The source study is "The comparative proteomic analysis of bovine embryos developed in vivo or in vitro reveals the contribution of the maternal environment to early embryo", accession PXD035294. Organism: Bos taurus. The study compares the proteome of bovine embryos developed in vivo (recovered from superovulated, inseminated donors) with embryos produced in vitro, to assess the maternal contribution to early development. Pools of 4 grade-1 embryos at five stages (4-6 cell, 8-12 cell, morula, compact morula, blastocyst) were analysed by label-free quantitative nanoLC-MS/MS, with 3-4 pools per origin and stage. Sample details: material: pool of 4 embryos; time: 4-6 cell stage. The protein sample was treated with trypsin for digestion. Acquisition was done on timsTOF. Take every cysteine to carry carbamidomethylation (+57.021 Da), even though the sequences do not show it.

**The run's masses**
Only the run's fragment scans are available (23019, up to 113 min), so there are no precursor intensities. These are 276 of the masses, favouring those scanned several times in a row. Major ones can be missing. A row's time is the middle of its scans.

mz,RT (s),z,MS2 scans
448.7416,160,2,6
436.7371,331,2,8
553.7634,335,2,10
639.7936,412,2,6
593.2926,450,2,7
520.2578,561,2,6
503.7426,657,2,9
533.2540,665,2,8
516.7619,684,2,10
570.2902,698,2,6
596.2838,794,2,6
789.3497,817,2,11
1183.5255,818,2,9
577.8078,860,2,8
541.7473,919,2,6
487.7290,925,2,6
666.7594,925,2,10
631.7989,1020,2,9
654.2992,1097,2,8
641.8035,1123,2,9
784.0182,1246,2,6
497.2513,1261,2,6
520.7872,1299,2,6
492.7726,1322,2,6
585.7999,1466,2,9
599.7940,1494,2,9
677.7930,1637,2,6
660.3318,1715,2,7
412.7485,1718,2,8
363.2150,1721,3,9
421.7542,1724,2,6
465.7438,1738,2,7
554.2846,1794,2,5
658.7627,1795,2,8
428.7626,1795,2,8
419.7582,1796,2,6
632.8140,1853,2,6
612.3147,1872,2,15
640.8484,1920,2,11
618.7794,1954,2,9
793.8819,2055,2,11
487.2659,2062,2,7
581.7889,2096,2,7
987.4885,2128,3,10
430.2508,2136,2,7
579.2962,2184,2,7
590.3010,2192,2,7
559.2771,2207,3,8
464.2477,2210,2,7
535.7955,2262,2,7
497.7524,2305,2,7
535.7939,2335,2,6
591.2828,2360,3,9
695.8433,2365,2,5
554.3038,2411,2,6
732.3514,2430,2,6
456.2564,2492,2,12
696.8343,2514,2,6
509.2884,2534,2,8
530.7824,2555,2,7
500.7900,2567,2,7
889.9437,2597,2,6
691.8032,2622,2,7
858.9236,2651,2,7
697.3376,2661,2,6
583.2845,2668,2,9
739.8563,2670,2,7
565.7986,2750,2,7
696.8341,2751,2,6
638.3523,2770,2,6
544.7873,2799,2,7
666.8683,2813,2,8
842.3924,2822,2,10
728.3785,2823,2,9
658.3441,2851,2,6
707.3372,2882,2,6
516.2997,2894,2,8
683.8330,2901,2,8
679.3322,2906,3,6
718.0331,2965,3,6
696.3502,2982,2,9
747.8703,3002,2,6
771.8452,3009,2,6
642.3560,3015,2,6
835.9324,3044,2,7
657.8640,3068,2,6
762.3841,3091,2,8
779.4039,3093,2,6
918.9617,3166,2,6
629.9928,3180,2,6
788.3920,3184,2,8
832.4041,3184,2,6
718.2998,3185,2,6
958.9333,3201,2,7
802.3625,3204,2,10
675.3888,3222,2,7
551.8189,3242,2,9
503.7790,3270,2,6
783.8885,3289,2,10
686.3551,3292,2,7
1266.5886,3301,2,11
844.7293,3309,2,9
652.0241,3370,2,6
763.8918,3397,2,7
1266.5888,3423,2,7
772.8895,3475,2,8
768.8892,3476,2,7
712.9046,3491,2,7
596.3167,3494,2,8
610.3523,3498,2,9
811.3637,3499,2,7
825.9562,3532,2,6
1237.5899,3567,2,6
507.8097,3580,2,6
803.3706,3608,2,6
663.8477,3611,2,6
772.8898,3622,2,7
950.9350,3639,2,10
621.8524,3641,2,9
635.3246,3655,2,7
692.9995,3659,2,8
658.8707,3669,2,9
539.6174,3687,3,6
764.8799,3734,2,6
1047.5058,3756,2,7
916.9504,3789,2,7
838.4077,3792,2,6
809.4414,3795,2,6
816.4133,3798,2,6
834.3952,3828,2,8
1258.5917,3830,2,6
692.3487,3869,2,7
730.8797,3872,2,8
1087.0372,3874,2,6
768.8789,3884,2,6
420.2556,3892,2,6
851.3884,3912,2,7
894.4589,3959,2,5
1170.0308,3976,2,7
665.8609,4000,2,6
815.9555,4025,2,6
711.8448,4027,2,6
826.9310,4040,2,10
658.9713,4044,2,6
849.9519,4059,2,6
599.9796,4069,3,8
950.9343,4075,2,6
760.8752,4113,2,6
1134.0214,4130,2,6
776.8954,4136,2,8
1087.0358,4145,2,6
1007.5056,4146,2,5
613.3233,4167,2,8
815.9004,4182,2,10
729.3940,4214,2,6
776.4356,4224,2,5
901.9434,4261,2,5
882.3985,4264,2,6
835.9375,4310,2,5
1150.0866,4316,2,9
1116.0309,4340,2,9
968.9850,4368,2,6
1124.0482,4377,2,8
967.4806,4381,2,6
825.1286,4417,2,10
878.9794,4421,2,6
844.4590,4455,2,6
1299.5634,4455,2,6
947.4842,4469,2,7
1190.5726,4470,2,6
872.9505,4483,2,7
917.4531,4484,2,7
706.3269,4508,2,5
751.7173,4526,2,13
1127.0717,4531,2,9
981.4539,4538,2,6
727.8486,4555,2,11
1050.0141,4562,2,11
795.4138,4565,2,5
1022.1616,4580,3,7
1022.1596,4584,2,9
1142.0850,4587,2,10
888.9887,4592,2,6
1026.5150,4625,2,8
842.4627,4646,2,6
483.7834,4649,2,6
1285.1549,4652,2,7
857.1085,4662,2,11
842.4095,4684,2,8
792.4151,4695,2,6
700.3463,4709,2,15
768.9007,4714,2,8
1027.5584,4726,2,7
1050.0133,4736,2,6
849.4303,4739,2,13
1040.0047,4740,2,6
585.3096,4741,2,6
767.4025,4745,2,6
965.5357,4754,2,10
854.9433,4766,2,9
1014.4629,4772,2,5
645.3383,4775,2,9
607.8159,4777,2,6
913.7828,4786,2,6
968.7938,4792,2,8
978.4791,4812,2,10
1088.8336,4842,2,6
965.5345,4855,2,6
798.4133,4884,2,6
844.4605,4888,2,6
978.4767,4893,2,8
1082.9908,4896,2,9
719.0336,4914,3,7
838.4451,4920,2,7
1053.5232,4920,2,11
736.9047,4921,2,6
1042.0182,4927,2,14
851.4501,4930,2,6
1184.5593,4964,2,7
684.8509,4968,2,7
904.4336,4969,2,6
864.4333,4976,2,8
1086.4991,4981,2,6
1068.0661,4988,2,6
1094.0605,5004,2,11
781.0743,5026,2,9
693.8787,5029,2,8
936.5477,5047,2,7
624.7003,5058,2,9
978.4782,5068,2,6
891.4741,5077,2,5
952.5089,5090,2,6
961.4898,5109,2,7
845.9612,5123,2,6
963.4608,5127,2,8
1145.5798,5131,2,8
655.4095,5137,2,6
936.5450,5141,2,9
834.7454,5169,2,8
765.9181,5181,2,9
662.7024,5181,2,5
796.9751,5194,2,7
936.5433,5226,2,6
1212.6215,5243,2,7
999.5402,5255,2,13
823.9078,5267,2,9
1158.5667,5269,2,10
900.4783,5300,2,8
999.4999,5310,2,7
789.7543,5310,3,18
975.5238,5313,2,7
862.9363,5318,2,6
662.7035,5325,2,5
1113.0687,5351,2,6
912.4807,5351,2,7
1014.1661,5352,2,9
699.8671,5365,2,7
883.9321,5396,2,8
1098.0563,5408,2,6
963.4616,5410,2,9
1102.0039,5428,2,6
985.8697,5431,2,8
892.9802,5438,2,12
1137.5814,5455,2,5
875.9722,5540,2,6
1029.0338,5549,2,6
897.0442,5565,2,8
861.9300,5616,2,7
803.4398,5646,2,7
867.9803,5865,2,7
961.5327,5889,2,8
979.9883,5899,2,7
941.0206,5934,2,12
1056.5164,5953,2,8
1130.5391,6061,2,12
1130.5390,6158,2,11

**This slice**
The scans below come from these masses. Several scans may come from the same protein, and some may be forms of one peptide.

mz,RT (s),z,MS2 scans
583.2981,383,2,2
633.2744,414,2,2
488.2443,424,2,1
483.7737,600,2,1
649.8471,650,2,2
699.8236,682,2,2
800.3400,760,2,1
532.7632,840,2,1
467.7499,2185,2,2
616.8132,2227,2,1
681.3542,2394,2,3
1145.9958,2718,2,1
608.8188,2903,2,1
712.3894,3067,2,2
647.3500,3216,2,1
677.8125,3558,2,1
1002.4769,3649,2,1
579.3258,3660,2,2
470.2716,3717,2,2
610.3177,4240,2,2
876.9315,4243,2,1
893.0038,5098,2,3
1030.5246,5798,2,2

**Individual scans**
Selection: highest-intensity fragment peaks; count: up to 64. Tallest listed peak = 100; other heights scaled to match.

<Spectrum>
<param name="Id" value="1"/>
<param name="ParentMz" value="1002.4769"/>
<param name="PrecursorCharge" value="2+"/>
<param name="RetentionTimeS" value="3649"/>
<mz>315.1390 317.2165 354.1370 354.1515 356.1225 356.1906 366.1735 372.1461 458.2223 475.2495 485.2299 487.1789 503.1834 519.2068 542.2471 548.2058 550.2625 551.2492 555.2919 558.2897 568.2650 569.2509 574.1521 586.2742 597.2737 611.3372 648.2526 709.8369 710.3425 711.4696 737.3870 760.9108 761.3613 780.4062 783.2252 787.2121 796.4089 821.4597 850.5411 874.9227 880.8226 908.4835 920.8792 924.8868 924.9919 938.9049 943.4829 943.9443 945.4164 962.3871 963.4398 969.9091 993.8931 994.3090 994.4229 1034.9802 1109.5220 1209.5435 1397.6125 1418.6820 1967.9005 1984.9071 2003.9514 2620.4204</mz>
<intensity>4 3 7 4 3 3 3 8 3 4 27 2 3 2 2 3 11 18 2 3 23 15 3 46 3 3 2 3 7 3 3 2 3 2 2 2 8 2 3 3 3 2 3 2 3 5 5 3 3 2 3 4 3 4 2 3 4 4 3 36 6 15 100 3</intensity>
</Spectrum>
Proposed peptide: EQNLTPLFNDGENSQGLK
Estimated probability: 0.90
From: Erythroid differentiation regulatory factor 1 (EDRF1, A0AAA9TFU8)
Peaks accounted for:
y3 317.2165
y13 1418.6820
y13^2 709.8369
b3 372.1461
b4 485.2299
b5 586.2742
b7 796.4089
b8 943.4829
b3-H2O 354.1370
b5-H2O 568.2650
b5-NH3 569.2509
prec 2003.9514
internal QNL 356.1906

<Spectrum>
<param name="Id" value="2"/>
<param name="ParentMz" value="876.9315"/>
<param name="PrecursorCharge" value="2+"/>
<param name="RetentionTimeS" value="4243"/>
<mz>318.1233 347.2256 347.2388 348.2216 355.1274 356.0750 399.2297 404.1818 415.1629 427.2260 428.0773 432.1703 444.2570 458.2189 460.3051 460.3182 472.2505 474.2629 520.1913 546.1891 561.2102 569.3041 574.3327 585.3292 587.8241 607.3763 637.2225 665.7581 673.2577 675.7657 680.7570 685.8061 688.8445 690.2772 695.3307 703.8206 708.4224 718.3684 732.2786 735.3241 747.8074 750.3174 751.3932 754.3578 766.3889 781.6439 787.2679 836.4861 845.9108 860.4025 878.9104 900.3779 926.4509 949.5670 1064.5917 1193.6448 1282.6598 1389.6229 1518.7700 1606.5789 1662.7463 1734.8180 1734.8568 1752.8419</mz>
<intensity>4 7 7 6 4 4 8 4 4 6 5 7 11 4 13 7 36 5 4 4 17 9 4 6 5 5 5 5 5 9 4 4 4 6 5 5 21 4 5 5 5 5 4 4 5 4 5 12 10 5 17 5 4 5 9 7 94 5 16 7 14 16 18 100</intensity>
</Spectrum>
Proposed peptide: TDTNEQDLQTFLLSK
Estimated probability: 0.99
From: mTERF protein (MTERF, Q08DU7)
Peaks accounted for:
y3 347.2256
y4 460.3051
y5 607.3763
y6 708.4224
y7 836.4861
y8 949.5670
y9 1064.5917
y12^2 718.3684
b3 318.1233
b4 432.1703
b5 561.2102
y10-H2O^2 587.8241
y13-H2O 1518.7700
b7-NH3 787.2679
prec 1752.8419

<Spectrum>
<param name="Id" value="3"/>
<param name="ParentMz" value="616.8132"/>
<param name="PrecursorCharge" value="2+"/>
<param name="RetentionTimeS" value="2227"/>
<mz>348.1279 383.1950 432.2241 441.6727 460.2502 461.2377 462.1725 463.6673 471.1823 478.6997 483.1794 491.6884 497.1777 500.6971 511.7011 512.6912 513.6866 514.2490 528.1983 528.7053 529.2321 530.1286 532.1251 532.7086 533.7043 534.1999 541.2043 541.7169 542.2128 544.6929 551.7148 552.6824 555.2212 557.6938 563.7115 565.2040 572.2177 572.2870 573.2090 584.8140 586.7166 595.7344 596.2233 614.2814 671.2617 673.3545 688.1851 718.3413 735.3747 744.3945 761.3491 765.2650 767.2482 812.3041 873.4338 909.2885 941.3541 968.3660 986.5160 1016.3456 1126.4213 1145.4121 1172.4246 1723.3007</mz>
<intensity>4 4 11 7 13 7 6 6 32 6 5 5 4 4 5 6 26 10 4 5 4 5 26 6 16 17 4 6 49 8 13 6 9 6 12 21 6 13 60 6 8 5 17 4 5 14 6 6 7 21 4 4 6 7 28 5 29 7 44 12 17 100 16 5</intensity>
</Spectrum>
Proposed peptide: M(+15.99)VLEALQAGER
Estimated probability: 0.90
From: Histone H1.8 (H1-8, Q3HNG7)
Peaks accounted for:
y4 432.2241
y7 744.3945
y8 873.4338
y9 986.5160
b6 673.3545
prec-CH4SO^2 584.8140

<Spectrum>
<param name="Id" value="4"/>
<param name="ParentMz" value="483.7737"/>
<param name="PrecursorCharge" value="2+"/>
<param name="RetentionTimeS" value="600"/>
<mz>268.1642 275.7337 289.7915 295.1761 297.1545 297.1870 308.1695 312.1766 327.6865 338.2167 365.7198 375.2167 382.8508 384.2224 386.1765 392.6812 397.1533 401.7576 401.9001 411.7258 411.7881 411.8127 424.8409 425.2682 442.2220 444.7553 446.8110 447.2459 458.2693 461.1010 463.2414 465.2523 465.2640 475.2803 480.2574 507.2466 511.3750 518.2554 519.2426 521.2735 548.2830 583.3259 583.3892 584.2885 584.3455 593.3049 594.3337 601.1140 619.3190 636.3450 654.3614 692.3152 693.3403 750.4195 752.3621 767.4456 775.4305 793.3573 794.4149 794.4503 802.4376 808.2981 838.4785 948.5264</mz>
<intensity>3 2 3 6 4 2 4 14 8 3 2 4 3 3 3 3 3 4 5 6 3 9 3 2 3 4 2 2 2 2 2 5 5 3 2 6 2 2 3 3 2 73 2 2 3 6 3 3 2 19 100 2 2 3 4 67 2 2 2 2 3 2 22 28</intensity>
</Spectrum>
Proposed peptide: QALATGLHR
Estimated probability: 0.99
From: Histone H1.8 (H1-8, Q3HNG7)
Peaks accounted for:
y2 312.1766
y5 583.3259
y6 654.3614
y6^2 327.6865
y7 767.4456
y8 838.4785
b4 384.2224
y4-NH3 465.2523
y6-H2O 636.3450
y7-NH3 750.4195
y7-H2O^2 375.2167
b3-H2O 295.1761
internal GLH 308.1695

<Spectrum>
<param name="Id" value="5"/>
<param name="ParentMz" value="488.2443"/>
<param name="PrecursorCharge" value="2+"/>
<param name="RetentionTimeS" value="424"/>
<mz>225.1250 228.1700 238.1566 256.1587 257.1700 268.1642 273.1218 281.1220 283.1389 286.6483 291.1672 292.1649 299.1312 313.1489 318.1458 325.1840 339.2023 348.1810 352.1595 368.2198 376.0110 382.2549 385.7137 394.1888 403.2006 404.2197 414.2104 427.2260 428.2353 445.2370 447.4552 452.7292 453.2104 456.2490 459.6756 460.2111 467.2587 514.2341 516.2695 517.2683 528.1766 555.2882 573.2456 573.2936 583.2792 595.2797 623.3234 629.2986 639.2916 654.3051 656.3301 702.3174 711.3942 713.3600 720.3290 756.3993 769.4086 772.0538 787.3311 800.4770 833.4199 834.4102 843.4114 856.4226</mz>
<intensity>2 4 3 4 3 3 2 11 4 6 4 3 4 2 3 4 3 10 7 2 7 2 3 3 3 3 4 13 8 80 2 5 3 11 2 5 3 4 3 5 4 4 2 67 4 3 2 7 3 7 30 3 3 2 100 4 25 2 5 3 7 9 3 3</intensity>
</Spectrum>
Proposed peptide: AAIM(+15.99)GAPGSGK
Estimated probability: 0.99
From: GTP:AMP phosphotransferase AK3, mitochondrial (AK3, P08760)
Peaks accounted for:
y3 291.1672
y4 348.1810
y5 445.2370
y6 516.2695
y7 573.2936
y8 720.3290
y9 833.4199
y10^2 452.7292
b3 256.1587
b4 403.2006
b5 460.2111
y5-H2O 427.2260
y7-H2O 555.2882
y8-CH4SO 656.3301
y8-H2O 702.3174
y8-NH3^2 352.1595
b3-H2O 238.1566
b4-CH4SO 339.2023
b6-CH4SO 467.2587
a3 228.1700
prec-CH4SO^2 456.2490
internal GAPG 283.1389
internal PGSG 299.1312
internal APGS 313.1489
internal IM(+15.99)G 318.1458

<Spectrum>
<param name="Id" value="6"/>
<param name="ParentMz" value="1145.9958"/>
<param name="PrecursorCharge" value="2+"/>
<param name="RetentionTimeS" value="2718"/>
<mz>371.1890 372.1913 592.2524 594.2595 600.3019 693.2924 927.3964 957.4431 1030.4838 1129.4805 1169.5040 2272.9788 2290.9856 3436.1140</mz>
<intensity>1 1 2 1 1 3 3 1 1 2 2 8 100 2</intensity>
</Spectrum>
Proposed peptide: VDGVTQSSSNFQNSFTDQDSK
Estimated probability: 0.90
From: IGK protein (IGK, Q05B55)
Peaks accounted for:
y5 592.2524
y6 693.2924
y8 927.3964
y10 1169.5040
b4 371.1890
b6 600.3019
prec 2290.9856

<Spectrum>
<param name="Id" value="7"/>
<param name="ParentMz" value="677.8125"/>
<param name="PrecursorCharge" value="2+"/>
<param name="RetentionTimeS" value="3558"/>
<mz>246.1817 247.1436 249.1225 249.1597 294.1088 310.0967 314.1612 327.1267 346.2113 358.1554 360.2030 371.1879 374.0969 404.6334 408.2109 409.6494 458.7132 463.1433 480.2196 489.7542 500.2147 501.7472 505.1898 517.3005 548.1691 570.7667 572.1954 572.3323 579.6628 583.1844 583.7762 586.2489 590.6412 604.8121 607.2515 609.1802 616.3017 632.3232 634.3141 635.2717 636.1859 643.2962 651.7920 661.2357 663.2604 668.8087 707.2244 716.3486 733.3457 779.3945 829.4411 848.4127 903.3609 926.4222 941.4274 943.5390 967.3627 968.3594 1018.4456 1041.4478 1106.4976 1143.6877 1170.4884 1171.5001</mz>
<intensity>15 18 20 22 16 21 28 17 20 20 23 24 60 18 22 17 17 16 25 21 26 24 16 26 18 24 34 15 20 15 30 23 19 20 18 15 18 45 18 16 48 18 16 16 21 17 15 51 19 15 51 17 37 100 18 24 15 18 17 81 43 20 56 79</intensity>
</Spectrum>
Proposed peptide: ALEDM(+15.99)FDALEGK
Estimated probability: 0.99
From: Carnitine O-palmitoyltransferase 2, mitochondrial (CPT2, Q2KJB7)
Peaks accounted for:
y5 517.3005
y6 632.3232
y7 779.3945
y8 926.4222
y9 1041.4478
y10 1170.4884
y10-CH4SO 1106.4976
prec-H2O^2 668.8087
internal ALEG 371.1879
internal LEDM(+15.99) 505.1898
y10+i 1171.5001

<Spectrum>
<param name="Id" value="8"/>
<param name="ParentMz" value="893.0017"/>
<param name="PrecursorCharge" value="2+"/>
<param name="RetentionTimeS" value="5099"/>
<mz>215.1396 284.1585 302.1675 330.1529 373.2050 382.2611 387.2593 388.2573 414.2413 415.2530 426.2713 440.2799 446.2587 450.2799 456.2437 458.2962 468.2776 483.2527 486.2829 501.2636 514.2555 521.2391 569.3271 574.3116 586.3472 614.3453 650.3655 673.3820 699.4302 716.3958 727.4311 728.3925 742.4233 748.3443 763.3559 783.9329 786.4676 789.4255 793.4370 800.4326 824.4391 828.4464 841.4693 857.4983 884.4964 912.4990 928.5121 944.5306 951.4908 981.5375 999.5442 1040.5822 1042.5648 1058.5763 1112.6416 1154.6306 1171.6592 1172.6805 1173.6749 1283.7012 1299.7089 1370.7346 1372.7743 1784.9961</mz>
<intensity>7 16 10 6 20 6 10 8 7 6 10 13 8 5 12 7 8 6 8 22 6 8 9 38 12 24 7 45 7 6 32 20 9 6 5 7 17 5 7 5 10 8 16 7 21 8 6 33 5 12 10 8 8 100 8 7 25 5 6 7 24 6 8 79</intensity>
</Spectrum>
Proposed peptide: ISTLAQLNSALVQDLAK
Estimated probability: 0.99
From: G2/mitotic-specific cyclin-B1 (CCNB1, Q1LZG6)
Peaks accounted for:
y4 446.2587
y5 574.3116
y6 673.3820
y7 786.4676
y8 857.4983
y9 944.5306
y10 1058.5763
y11 1171.6592
y11^2 586.3472
y12 1299.7089
y12^2 650.3655
y13 1370.7346
y14^2 742.4233
b3 302.1675
b4 415.2530
b5 486.2829
b6 614.3453
b7 727.4311
b8 841.4693
b9 928.5121
b10 999.5442
b11 1112.6416
y10-H2O 1040.5822
y11-NH3 1154.6306
y15-H2O^2 783.9329
b3-H2O 284.1585
b5-H2O 468.2776
b8-NH3 824.4391
b10-H2O 981.5375
a4 387.2593
a5 458.2962
a7 699.4302
prec-NH3^2 884.4964
prec 1784.9961
internal TL 215.1396
internal STLA 373.2050
internal LAQL 426.2713
internal LVQD 456.2437

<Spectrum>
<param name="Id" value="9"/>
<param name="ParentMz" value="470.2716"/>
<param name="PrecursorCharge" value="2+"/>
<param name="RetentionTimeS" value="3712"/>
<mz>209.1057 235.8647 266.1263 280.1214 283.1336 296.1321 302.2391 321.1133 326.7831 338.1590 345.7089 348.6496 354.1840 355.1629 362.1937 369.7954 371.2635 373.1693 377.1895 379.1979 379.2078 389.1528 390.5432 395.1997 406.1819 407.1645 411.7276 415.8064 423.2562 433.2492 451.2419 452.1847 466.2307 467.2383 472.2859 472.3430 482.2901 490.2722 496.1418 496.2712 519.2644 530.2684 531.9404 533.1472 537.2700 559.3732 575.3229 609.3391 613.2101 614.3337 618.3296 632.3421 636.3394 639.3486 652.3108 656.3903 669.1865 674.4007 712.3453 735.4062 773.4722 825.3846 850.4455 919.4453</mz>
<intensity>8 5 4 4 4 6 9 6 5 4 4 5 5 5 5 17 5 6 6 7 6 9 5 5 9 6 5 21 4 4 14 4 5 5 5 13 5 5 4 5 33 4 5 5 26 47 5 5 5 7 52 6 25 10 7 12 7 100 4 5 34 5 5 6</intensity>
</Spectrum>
Proposed peptide: no confident match

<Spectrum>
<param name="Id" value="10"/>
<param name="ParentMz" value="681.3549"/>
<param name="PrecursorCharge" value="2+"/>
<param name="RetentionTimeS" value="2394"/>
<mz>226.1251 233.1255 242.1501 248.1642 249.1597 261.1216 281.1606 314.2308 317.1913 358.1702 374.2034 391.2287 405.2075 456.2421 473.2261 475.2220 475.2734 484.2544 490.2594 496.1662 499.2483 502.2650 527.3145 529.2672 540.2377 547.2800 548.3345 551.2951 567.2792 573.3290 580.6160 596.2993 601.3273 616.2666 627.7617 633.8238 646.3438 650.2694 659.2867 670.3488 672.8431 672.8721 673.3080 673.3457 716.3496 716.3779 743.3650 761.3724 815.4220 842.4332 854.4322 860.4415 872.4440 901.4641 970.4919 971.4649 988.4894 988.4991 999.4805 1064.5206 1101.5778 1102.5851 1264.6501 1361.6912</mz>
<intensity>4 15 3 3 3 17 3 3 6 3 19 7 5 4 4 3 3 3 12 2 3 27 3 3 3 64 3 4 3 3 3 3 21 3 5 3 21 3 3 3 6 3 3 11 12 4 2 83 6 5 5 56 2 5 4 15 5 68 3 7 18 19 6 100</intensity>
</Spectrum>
Proposed peptide: PYIQVDVGGGQTK
Estimated probability: 0.90
From: Endoplasmic reticulum chaperone BiP (HSPA5, Q0VCX2)
Peaks accounted for:
y2 248.1642
y5 490.2594
y6 547.2800
y7 646.3438
y8 761.3724
y9 860.4415
y10 988.4991
y11 1101.5778
y11^2 551.2951
y12 1264.6501
b2 261.1216
b3 374.2034
b4 502.2650
b5 601.3273
b6 716.3496
b7 815.4220
b8 872.4440
y5-NH3 473.2261
y6-H2O 529.2672
y8-H2O 743.3650
y9-H2O 842.4332
y10-H2O 970.4919
y10-NH3 971.4649
b4-H2O 484.2544
b8-H2O 854.4322
a2 233.1255
prec-NH3^2 672.8431
prec 1361.6912
internal IQ 242.1501
internal YIQ 405.2075
internal IQVD 456.2421
y11+i 1102.5851

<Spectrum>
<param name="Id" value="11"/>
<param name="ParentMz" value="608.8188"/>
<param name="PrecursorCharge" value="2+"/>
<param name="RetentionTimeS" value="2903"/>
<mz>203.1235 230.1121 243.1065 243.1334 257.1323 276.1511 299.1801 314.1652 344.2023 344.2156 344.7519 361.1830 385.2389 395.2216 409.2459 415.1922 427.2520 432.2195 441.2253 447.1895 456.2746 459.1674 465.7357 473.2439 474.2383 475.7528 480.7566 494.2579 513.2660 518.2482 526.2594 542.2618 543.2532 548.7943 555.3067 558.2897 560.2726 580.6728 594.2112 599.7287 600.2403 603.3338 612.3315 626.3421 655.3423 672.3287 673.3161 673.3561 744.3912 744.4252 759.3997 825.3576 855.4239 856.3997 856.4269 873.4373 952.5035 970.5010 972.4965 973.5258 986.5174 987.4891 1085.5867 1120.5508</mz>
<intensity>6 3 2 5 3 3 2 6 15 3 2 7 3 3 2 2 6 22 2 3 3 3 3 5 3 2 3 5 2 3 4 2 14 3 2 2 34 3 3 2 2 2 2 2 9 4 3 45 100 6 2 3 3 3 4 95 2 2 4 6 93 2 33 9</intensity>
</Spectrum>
Compared with scan 3, this peptide measures about 15.99 Da lighter. The peaks in common include scan 3's y4, y7, y8 and y9.
Proposed peptide: MVLEALQAGER
Estimated probability: 0.99
From: Histone H1.8 (H1-8, Q3HNG7)
Peaks accounted for:
y3 361.1830
y4 432.2195
y5 560.2726
y6 673.3561
y7 744.3912
y8 873.4373
y9 986.5174
y10 1085.5867
b3 344.2023
b4 473.2439
y4-NH3 415.1922
y5-H2O 542.2618
y5-NH3 543.2532
y6-H2O 655.3423
y8-H2O 855.4239
y8-NH3 856.4269
b5-H2O 526.2594
a2 203.1235
internal LE 243.1334
internal LEAL 427.2520

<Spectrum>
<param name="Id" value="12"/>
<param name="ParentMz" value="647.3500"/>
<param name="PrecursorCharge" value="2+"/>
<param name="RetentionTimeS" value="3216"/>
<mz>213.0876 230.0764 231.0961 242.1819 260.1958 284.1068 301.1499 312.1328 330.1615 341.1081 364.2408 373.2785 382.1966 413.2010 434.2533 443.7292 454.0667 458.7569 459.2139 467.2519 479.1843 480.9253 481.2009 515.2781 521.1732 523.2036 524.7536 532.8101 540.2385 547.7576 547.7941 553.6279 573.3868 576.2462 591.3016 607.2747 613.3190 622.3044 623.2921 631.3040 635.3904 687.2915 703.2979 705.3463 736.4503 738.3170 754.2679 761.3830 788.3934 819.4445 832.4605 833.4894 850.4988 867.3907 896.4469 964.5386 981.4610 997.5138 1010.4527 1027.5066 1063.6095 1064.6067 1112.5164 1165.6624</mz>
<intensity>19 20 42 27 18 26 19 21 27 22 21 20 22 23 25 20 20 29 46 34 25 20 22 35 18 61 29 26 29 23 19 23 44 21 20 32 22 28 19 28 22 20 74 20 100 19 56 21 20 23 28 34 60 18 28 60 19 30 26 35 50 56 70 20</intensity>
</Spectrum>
Proposed peptide: ETVNNYSLILK
Estimated probability: 0.99
From: Chromosome 1 C3orf33 homolog (C1H3orf33, E1B722)
Peaks accounted for:
y2 260.1958
y3 373.2785
y5 573.3868
y6 736.4503
y7 850.4988
y8 964.5386
y9 1063.6095
b2 231.0961
b3 330.1615
b2-H2O 213.0876
b5-H2O 540.2385
b6-H2O 703.2979
internal NNYS 479.1843
y9+i 1064.6067

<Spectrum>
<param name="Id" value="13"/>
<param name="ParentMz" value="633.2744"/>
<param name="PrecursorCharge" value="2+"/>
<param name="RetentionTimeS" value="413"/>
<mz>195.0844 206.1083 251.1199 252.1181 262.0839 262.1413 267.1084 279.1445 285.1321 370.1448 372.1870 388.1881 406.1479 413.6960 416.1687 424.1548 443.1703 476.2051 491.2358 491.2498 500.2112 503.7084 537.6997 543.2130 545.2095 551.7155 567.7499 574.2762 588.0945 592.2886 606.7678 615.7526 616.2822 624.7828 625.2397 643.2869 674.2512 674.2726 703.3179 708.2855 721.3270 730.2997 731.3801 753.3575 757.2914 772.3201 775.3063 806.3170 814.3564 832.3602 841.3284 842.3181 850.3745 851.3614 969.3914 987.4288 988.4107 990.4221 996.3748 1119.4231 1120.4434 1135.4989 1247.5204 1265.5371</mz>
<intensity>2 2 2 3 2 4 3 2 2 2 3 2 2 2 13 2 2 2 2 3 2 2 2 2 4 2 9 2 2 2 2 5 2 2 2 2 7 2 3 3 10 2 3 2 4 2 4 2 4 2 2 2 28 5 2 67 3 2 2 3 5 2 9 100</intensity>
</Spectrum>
Proposed peptide: MFHEETQTDK
Estimated probability: 0.99
From: C-1-tetrahydrofolate synthase, cytoplasmic (MTHFD1, A4FUD0)
Peaks accounted for:
y2 262.1413
y4 491.2498
y5 592.2886
y6 721.3270
y7 850.3745
y8 987.4288
y9^2 567.7499
b3 416.1687
b4 545.2095
b5 674.2512
b6 775.3063
b9 1119.4231
y5-H2O 574.2762
y6-H2O 703.3179
y7-H2O 832.3602
b6-H2O 757.2914
b7-H2O^2 443.1703
b9-NH3^2 551.7155
a2 251.1199
prec 1265.5371
internal HE 267.1084
internal FH 285.1321
internal FHEE 543.2130

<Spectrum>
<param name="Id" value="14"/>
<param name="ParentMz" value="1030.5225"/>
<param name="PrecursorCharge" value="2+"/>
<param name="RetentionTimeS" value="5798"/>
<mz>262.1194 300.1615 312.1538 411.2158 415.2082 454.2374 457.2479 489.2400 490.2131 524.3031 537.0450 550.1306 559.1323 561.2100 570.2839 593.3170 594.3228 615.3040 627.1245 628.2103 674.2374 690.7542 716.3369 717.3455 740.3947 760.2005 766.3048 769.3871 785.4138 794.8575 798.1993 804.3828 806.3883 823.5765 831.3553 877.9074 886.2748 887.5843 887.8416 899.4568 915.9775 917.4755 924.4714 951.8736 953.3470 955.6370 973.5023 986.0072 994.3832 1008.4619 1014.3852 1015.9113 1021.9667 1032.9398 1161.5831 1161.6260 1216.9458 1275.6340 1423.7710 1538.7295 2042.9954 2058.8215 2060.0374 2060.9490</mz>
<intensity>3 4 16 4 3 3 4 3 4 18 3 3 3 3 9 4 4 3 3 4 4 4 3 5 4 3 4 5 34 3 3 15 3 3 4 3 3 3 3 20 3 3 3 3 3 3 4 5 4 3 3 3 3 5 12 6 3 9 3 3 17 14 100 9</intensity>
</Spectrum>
Proposed peptide: DPVVLNFNPFISFNPDPK
Estimated probability: 0.99
From: Carnitine O-palmitoyltransferase 2, mitochondrial (CPT2, Q2KJB7)
Peaks accounted for:
y5 570.2839
y6 717.3455
y7 804.3828
y8 917.4755
y10 1161.5831
y11 1275.6340
y16^2 924.4714
b3 312.1538
b4 411.2158
b5 524.3031
b7 785.4138
b8 899.4568
y16-NH3^2 915.9775
prec 2060.0374
internal LNFN 489.2400

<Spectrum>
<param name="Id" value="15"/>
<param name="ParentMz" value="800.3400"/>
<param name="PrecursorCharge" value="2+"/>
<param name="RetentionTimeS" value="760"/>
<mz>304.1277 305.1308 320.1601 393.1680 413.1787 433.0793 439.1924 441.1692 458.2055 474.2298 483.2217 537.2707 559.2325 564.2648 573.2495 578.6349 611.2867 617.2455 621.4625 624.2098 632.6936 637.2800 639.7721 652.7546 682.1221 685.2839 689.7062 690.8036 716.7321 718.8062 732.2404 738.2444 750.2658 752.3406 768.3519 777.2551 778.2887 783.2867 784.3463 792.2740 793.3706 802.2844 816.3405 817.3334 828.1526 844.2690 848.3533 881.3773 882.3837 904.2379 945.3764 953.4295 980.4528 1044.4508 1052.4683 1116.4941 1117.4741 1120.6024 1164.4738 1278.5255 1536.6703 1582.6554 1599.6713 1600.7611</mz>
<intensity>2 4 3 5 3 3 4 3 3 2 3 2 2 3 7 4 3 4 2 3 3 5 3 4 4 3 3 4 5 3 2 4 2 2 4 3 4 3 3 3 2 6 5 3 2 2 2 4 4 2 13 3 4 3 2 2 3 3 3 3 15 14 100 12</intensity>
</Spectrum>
Proposed peptide: YGTYAVENEHM(+15.99)NR
Estimated probability: 0.90
From: Vesicle transport through interaction with t-SNAREs homolog 1B (VTI1B, Q2KIU0)
Peaks accounted for:
y4 573.2495
y6 816.3405
y7 945.3764
y8 1044.4508
y10 1278.5255
y10^2 639.7721
y12^2 718.8062
b7 784.3463
b10 1164.4738
y6-CH4SO 752.3406
b3-H2O 304.1277
b6-H2O 637.2800
b8-NH3 881.3773
prec 1599.6713
b8-NH3+i 882.3837

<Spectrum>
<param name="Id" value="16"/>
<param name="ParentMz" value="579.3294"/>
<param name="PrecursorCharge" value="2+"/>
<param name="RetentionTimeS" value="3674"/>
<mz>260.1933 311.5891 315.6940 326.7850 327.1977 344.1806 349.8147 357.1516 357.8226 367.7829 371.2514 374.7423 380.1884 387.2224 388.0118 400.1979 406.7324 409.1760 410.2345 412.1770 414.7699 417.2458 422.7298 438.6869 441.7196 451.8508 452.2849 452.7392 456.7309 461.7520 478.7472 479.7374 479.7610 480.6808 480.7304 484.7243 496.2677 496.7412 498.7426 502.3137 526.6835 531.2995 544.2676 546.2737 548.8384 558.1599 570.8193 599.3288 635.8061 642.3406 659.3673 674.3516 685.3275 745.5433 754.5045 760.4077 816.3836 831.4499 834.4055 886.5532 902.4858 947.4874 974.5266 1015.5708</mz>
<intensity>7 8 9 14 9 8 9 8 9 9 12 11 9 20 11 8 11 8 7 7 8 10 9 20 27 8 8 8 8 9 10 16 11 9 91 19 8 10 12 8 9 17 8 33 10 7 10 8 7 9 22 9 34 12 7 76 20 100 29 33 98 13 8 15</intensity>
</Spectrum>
Proposed peptide: AALAATLEELR
Estimated probability: 0.99
From: Cytospin-A (SPECC1L, A0A3Q1MCL9)
Peaks accounted for:
y3 417.2458
y5 659.3673
y6 760.4077
y7 831.4499
y8 902.4858
y9 1015.5708
b4 327.1977
y5-NH3 642.3406
internal TLE 344.1806

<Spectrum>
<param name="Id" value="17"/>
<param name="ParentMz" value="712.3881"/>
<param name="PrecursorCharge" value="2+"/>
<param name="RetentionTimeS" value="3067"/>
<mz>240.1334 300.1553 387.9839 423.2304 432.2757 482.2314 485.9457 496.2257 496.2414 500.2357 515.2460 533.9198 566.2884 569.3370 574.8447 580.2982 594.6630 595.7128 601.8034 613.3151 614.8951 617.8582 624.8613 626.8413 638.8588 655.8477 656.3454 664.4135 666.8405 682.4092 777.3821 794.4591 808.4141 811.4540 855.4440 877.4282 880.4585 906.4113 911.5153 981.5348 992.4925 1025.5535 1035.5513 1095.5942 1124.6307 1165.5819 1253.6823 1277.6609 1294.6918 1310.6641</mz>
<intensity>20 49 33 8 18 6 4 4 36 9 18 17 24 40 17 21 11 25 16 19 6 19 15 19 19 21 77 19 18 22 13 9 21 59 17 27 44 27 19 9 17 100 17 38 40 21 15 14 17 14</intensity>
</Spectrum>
Proposed peptide: IGEVDVELHTLAK
Estimated probability: 0.99
From: G2/mitotic-specific cyclin-B1 (CCNB1, Q1LZG6)
Peaks accounted for:
y4 432.2757
y5 569.3370
y6 682.4092
y7 811.4540
y9 1025.5535
y10 1124.6307
y11 1253.6823
y12 1310.6641
y12^2 655.8477
b3 300.1553
b6 613.3151
b8 855.4440
b9 992.4925
b12 1277.6609
y6-H2O 664.4135
b5-H2O 496.2414
internal HTLA 423.2304

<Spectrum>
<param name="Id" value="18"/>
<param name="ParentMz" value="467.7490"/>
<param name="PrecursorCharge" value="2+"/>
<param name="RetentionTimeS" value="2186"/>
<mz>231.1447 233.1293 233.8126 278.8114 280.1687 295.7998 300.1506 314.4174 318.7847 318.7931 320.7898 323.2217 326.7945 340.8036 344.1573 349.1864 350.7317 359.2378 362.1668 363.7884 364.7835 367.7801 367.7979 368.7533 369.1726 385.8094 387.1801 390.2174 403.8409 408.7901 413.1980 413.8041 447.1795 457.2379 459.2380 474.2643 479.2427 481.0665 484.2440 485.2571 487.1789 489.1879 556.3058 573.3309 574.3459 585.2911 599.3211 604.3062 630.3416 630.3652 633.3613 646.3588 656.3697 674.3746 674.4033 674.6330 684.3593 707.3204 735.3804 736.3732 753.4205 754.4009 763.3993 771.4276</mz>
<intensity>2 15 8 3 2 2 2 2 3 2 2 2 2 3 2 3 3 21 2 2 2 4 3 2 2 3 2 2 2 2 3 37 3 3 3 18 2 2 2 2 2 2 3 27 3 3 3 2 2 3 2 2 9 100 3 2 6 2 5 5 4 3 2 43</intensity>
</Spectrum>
Proposed peptide: YPTVDALR
Estimated probability: 0.99
From: Histone H1.8 (H1-8, Q3HNG7)
Peaks accounted for:
y3 359.2378
y4 474.2643
y5 573.3309
y6 674.3746
y7 771.4276
b3 362.1668
y4-NH3 457.2379
y5-NH3 556.3058
y6-H2O 656.3697
y7-H2O 753.4205
y7-NH3 754.4009
b3-H2O 344.1573
a2 233.1293
prec-NH3^2 459.2380
internal DAL 300.1506
internal PTVD 413.1980

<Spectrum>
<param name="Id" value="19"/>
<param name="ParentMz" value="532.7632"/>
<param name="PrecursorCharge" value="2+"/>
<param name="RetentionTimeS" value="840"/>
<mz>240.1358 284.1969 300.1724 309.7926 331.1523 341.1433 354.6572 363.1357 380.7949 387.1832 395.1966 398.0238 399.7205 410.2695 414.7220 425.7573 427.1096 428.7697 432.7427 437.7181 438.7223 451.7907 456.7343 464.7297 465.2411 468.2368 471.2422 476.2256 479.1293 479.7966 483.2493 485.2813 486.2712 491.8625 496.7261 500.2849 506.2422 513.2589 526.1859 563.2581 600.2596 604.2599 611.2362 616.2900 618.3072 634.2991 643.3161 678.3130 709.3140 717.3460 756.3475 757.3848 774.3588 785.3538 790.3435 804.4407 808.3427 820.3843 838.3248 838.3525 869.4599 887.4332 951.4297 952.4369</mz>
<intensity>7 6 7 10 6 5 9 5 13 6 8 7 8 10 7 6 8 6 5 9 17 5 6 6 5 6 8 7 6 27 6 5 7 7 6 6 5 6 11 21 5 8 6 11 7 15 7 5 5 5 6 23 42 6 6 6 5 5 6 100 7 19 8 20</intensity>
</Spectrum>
Proposed peptide: LLGM(+15.99)AGTEEK
Estimated probability: 0.99
From: Vesicle transport through interaction with t-SNAREs homolog 1B (VTI1B, Q2KIU0)
Peaks accounted for:
y4 506.2422
y5 563.2581
y6 634.2991
y8 838.3525
y9 951.4297
y9^2 476.2256
b3 284.1969
y3-H2O 387.1832
y6-H2O 616.2900
y8-CH4SO 774.3588

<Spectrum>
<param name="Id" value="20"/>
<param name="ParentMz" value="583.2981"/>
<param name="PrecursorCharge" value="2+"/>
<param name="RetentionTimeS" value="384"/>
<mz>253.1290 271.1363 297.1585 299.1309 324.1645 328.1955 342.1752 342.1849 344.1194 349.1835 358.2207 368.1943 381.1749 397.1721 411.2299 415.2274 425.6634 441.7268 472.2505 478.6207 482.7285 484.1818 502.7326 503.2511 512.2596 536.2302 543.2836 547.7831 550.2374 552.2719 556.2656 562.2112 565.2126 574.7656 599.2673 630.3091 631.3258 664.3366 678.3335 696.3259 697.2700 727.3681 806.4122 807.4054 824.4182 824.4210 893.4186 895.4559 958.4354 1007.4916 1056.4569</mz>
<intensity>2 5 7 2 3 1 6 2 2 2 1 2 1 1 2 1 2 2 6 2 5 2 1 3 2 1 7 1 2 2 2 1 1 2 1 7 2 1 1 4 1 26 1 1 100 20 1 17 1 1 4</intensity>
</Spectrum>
Proposed peptide: AAQAPPSAGGPGGK
Estimated probability: 0.99
From: Histone H1.8 (H1-8, Q3HNG7)
Peaks accounted for:
y5 415.2274
y6 472.2505
y7 543.2836
y8 630.3091
y9 727.3681
y10 824.4210
y11 895.4559
y12^2 512.2596
y13^2 547.7831
b3 271.1363
b4 342.1752
y10-H2O 806.4122
y12-H2O^2 503.2511
b3-H2O 253.1290
b4-H2O 324.1645

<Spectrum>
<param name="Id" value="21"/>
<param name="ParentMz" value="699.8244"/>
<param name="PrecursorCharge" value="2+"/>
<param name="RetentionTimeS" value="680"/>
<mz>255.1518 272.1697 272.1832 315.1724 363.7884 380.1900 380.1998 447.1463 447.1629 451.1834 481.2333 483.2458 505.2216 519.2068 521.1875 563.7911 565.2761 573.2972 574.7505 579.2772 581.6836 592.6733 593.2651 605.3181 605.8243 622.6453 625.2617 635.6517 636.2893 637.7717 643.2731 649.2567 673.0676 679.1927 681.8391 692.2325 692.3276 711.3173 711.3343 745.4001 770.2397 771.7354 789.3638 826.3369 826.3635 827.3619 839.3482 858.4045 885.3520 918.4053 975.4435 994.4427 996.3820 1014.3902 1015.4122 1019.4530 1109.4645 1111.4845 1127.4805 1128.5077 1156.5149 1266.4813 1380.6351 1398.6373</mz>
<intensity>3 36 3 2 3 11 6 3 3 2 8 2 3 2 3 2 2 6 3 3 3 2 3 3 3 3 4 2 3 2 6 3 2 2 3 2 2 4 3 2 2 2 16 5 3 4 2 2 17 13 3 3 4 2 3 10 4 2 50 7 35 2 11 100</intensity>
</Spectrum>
Proposed peptide: IEHTETDSVDPR
Estimated probability: 0.99
From: Transmembrane protein 63B (TMEM63B, A0AAA9TDC3)
Peaks accounted for:
y2 272.1697
y5 573.2972
y7 789.3638
y8 918.4053
y9 1019.4530
y10 1156.5149
y11^2 643.2731
b3 380.1900
b4 481.2333
b6 711.3343
b7 826.3635
b10 1127.4805
b9-H2O 994.4427
b10-H2O 1109.4645
prec 1398.6373

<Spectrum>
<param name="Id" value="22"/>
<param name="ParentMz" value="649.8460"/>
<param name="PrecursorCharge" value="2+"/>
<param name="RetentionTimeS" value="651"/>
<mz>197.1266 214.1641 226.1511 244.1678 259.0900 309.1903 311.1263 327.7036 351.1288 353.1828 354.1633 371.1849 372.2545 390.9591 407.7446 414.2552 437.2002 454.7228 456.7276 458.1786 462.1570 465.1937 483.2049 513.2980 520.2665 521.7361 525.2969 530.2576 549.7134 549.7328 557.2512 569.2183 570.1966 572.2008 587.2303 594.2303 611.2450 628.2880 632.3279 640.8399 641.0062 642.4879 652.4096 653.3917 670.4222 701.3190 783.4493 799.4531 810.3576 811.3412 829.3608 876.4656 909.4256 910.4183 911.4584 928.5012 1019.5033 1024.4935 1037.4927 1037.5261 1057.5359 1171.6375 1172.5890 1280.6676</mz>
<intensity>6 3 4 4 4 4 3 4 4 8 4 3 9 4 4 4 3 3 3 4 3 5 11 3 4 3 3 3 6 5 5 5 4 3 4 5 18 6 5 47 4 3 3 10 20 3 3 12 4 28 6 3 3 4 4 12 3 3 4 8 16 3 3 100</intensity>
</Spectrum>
Proposed peptide: QLEEEQAVKPK
Estimated probability: 0.99
From: G2/mitotic-specific cyclin-B1 (CCNB1, Q1LZG6)
Peaks accounted for:
y2 244.1678
y3 372.2545
y6 670.4222
y7 799.4531
y8 928.5012
y9 1057.5359
b3 371.1849
y2-H2O 226.1511
y6-NH3 653.3917
y8-NH3 911.4584
y9-H2O^2 520.2665
b3-H2O 353.1828
b3-NH3 354.1633
b4-NH3 483.2049
b7-H2O 810.3576
b7-NH3 811.3412
b8-H2O 909.4256
b8-NH3 910.4183
b9-H2O 1037.5261
prec-H2O^2 640.8399
internal EE 259.0900

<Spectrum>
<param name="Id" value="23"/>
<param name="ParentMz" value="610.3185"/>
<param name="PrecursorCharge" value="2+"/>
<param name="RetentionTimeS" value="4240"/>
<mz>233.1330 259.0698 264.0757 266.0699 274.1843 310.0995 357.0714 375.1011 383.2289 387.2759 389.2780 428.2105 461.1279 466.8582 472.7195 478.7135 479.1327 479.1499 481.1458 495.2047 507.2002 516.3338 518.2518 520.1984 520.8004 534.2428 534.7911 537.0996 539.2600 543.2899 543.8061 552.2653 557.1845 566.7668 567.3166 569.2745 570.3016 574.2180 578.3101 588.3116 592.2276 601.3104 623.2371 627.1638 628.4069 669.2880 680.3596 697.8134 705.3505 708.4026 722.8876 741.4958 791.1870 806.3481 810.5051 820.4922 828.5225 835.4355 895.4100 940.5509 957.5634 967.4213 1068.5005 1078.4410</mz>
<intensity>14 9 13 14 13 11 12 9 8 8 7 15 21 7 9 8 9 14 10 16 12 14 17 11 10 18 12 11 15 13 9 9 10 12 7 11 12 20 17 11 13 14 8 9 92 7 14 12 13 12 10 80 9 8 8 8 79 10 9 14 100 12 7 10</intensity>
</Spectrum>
Proposed peptide: DM(+15.99)ESILQLVR
Estimated probability: 0.99
From: ATP-dependent (S)-NAD(P)H-hydrate dehydratase (NAXD, E1BNQ4)
Peaks accounted for:
y2 274.1843
y3 387.2759
y5 628.4069
y6 741.4958
y7 828.5225
y8 957.5634
b4 479.1499
b5 592.2276
y7-H2O 810.5051
y8-NH3 940.5509
y9-H2O^2 543.8061
b4-H2O 461.1279
b5-H2O 574.2180
prec-H2O^2 601.3104

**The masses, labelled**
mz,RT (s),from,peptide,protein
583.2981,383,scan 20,AAQAPPSAGGPGGK,H1-8
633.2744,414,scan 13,MFHEETQTDK,MTHFD1
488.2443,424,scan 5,AAIM(+15.99)GAPGSGK,AK3
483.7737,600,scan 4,QALATGLHR,H1-8
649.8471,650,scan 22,QLEEEQAVKPK,CCNB1
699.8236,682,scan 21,IEHTETDSVDPR,TMEM63B
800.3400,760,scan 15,YGTYAVENEHM(+15.99)NR,VTI1B
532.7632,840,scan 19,LLGM(+15.99)AGTEEK,VTI1B
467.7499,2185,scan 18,YPTVDALR,H1-8
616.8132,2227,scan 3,M(+15.99)VLEALQAGER,H1-8
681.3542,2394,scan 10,PYIQVDVGGGQTK,HSPA5
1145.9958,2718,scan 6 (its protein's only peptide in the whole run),VDGVTQSSSNFQNSFTDQDSK,IGK (rests on one peptide)
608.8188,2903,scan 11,MVLEALQAGER,H1-8
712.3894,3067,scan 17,IGEVDVELHTLAK,CCNB1
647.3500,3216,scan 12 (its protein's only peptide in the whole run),ETVNNYSLILK,C1H3orf33 (rests on one peptide)
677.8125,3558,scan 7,ALEDM(+15.99)FDALEGK,CPT2
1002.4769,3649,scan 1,EQNLTPLFNDGENSQGLK,EDRF1
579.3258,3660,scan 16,AALAATLEELR,SPECC1L
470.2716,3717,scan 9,unlabelled,-
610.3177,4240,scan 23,DM(+15.99)ESILQLVR,NAXD
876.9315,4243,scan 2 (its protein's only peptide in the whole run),TDTNEQDLQTFLLSK,MTERF (rests on one peptide)
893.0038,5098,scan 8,ISTLAQLNSALVQDLAK,CCNB1
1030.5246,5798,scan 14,DPVVLNFNPFISFNPDPK,CPT2

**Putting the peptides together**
- Scans 3, 4, 11, 18 and 20: 4 peptides of Histone H1.8 (H1-8, Q3HNG7). These scans cover residues 59-69, 86-93, 100-108 and 220-233 of its 343 residues.
- Scans 7 and 14: 2 peptides of Carnitine O-palmitoyltransferase 2, mitochondrial (CPT2, Q2KJB7). These scans cover residues 125-142 and 643-654 of its 658 residues.
- Scans 8, 17 and 22: 3 peptides of G2/mitotic-specific cyclin-B1 (CCNB1, Q1LZG6). These scans cover residues 174-184, 306-318 and 406-422 of its 427 residues.
- Scans 15 and 19: 2 peptides of Vesicle transport through interaction with t-SNAREs homolog 1B (VTI1B, Q2KIU0). These scans cover residues 32-41 and 112-124 of its 232 residues.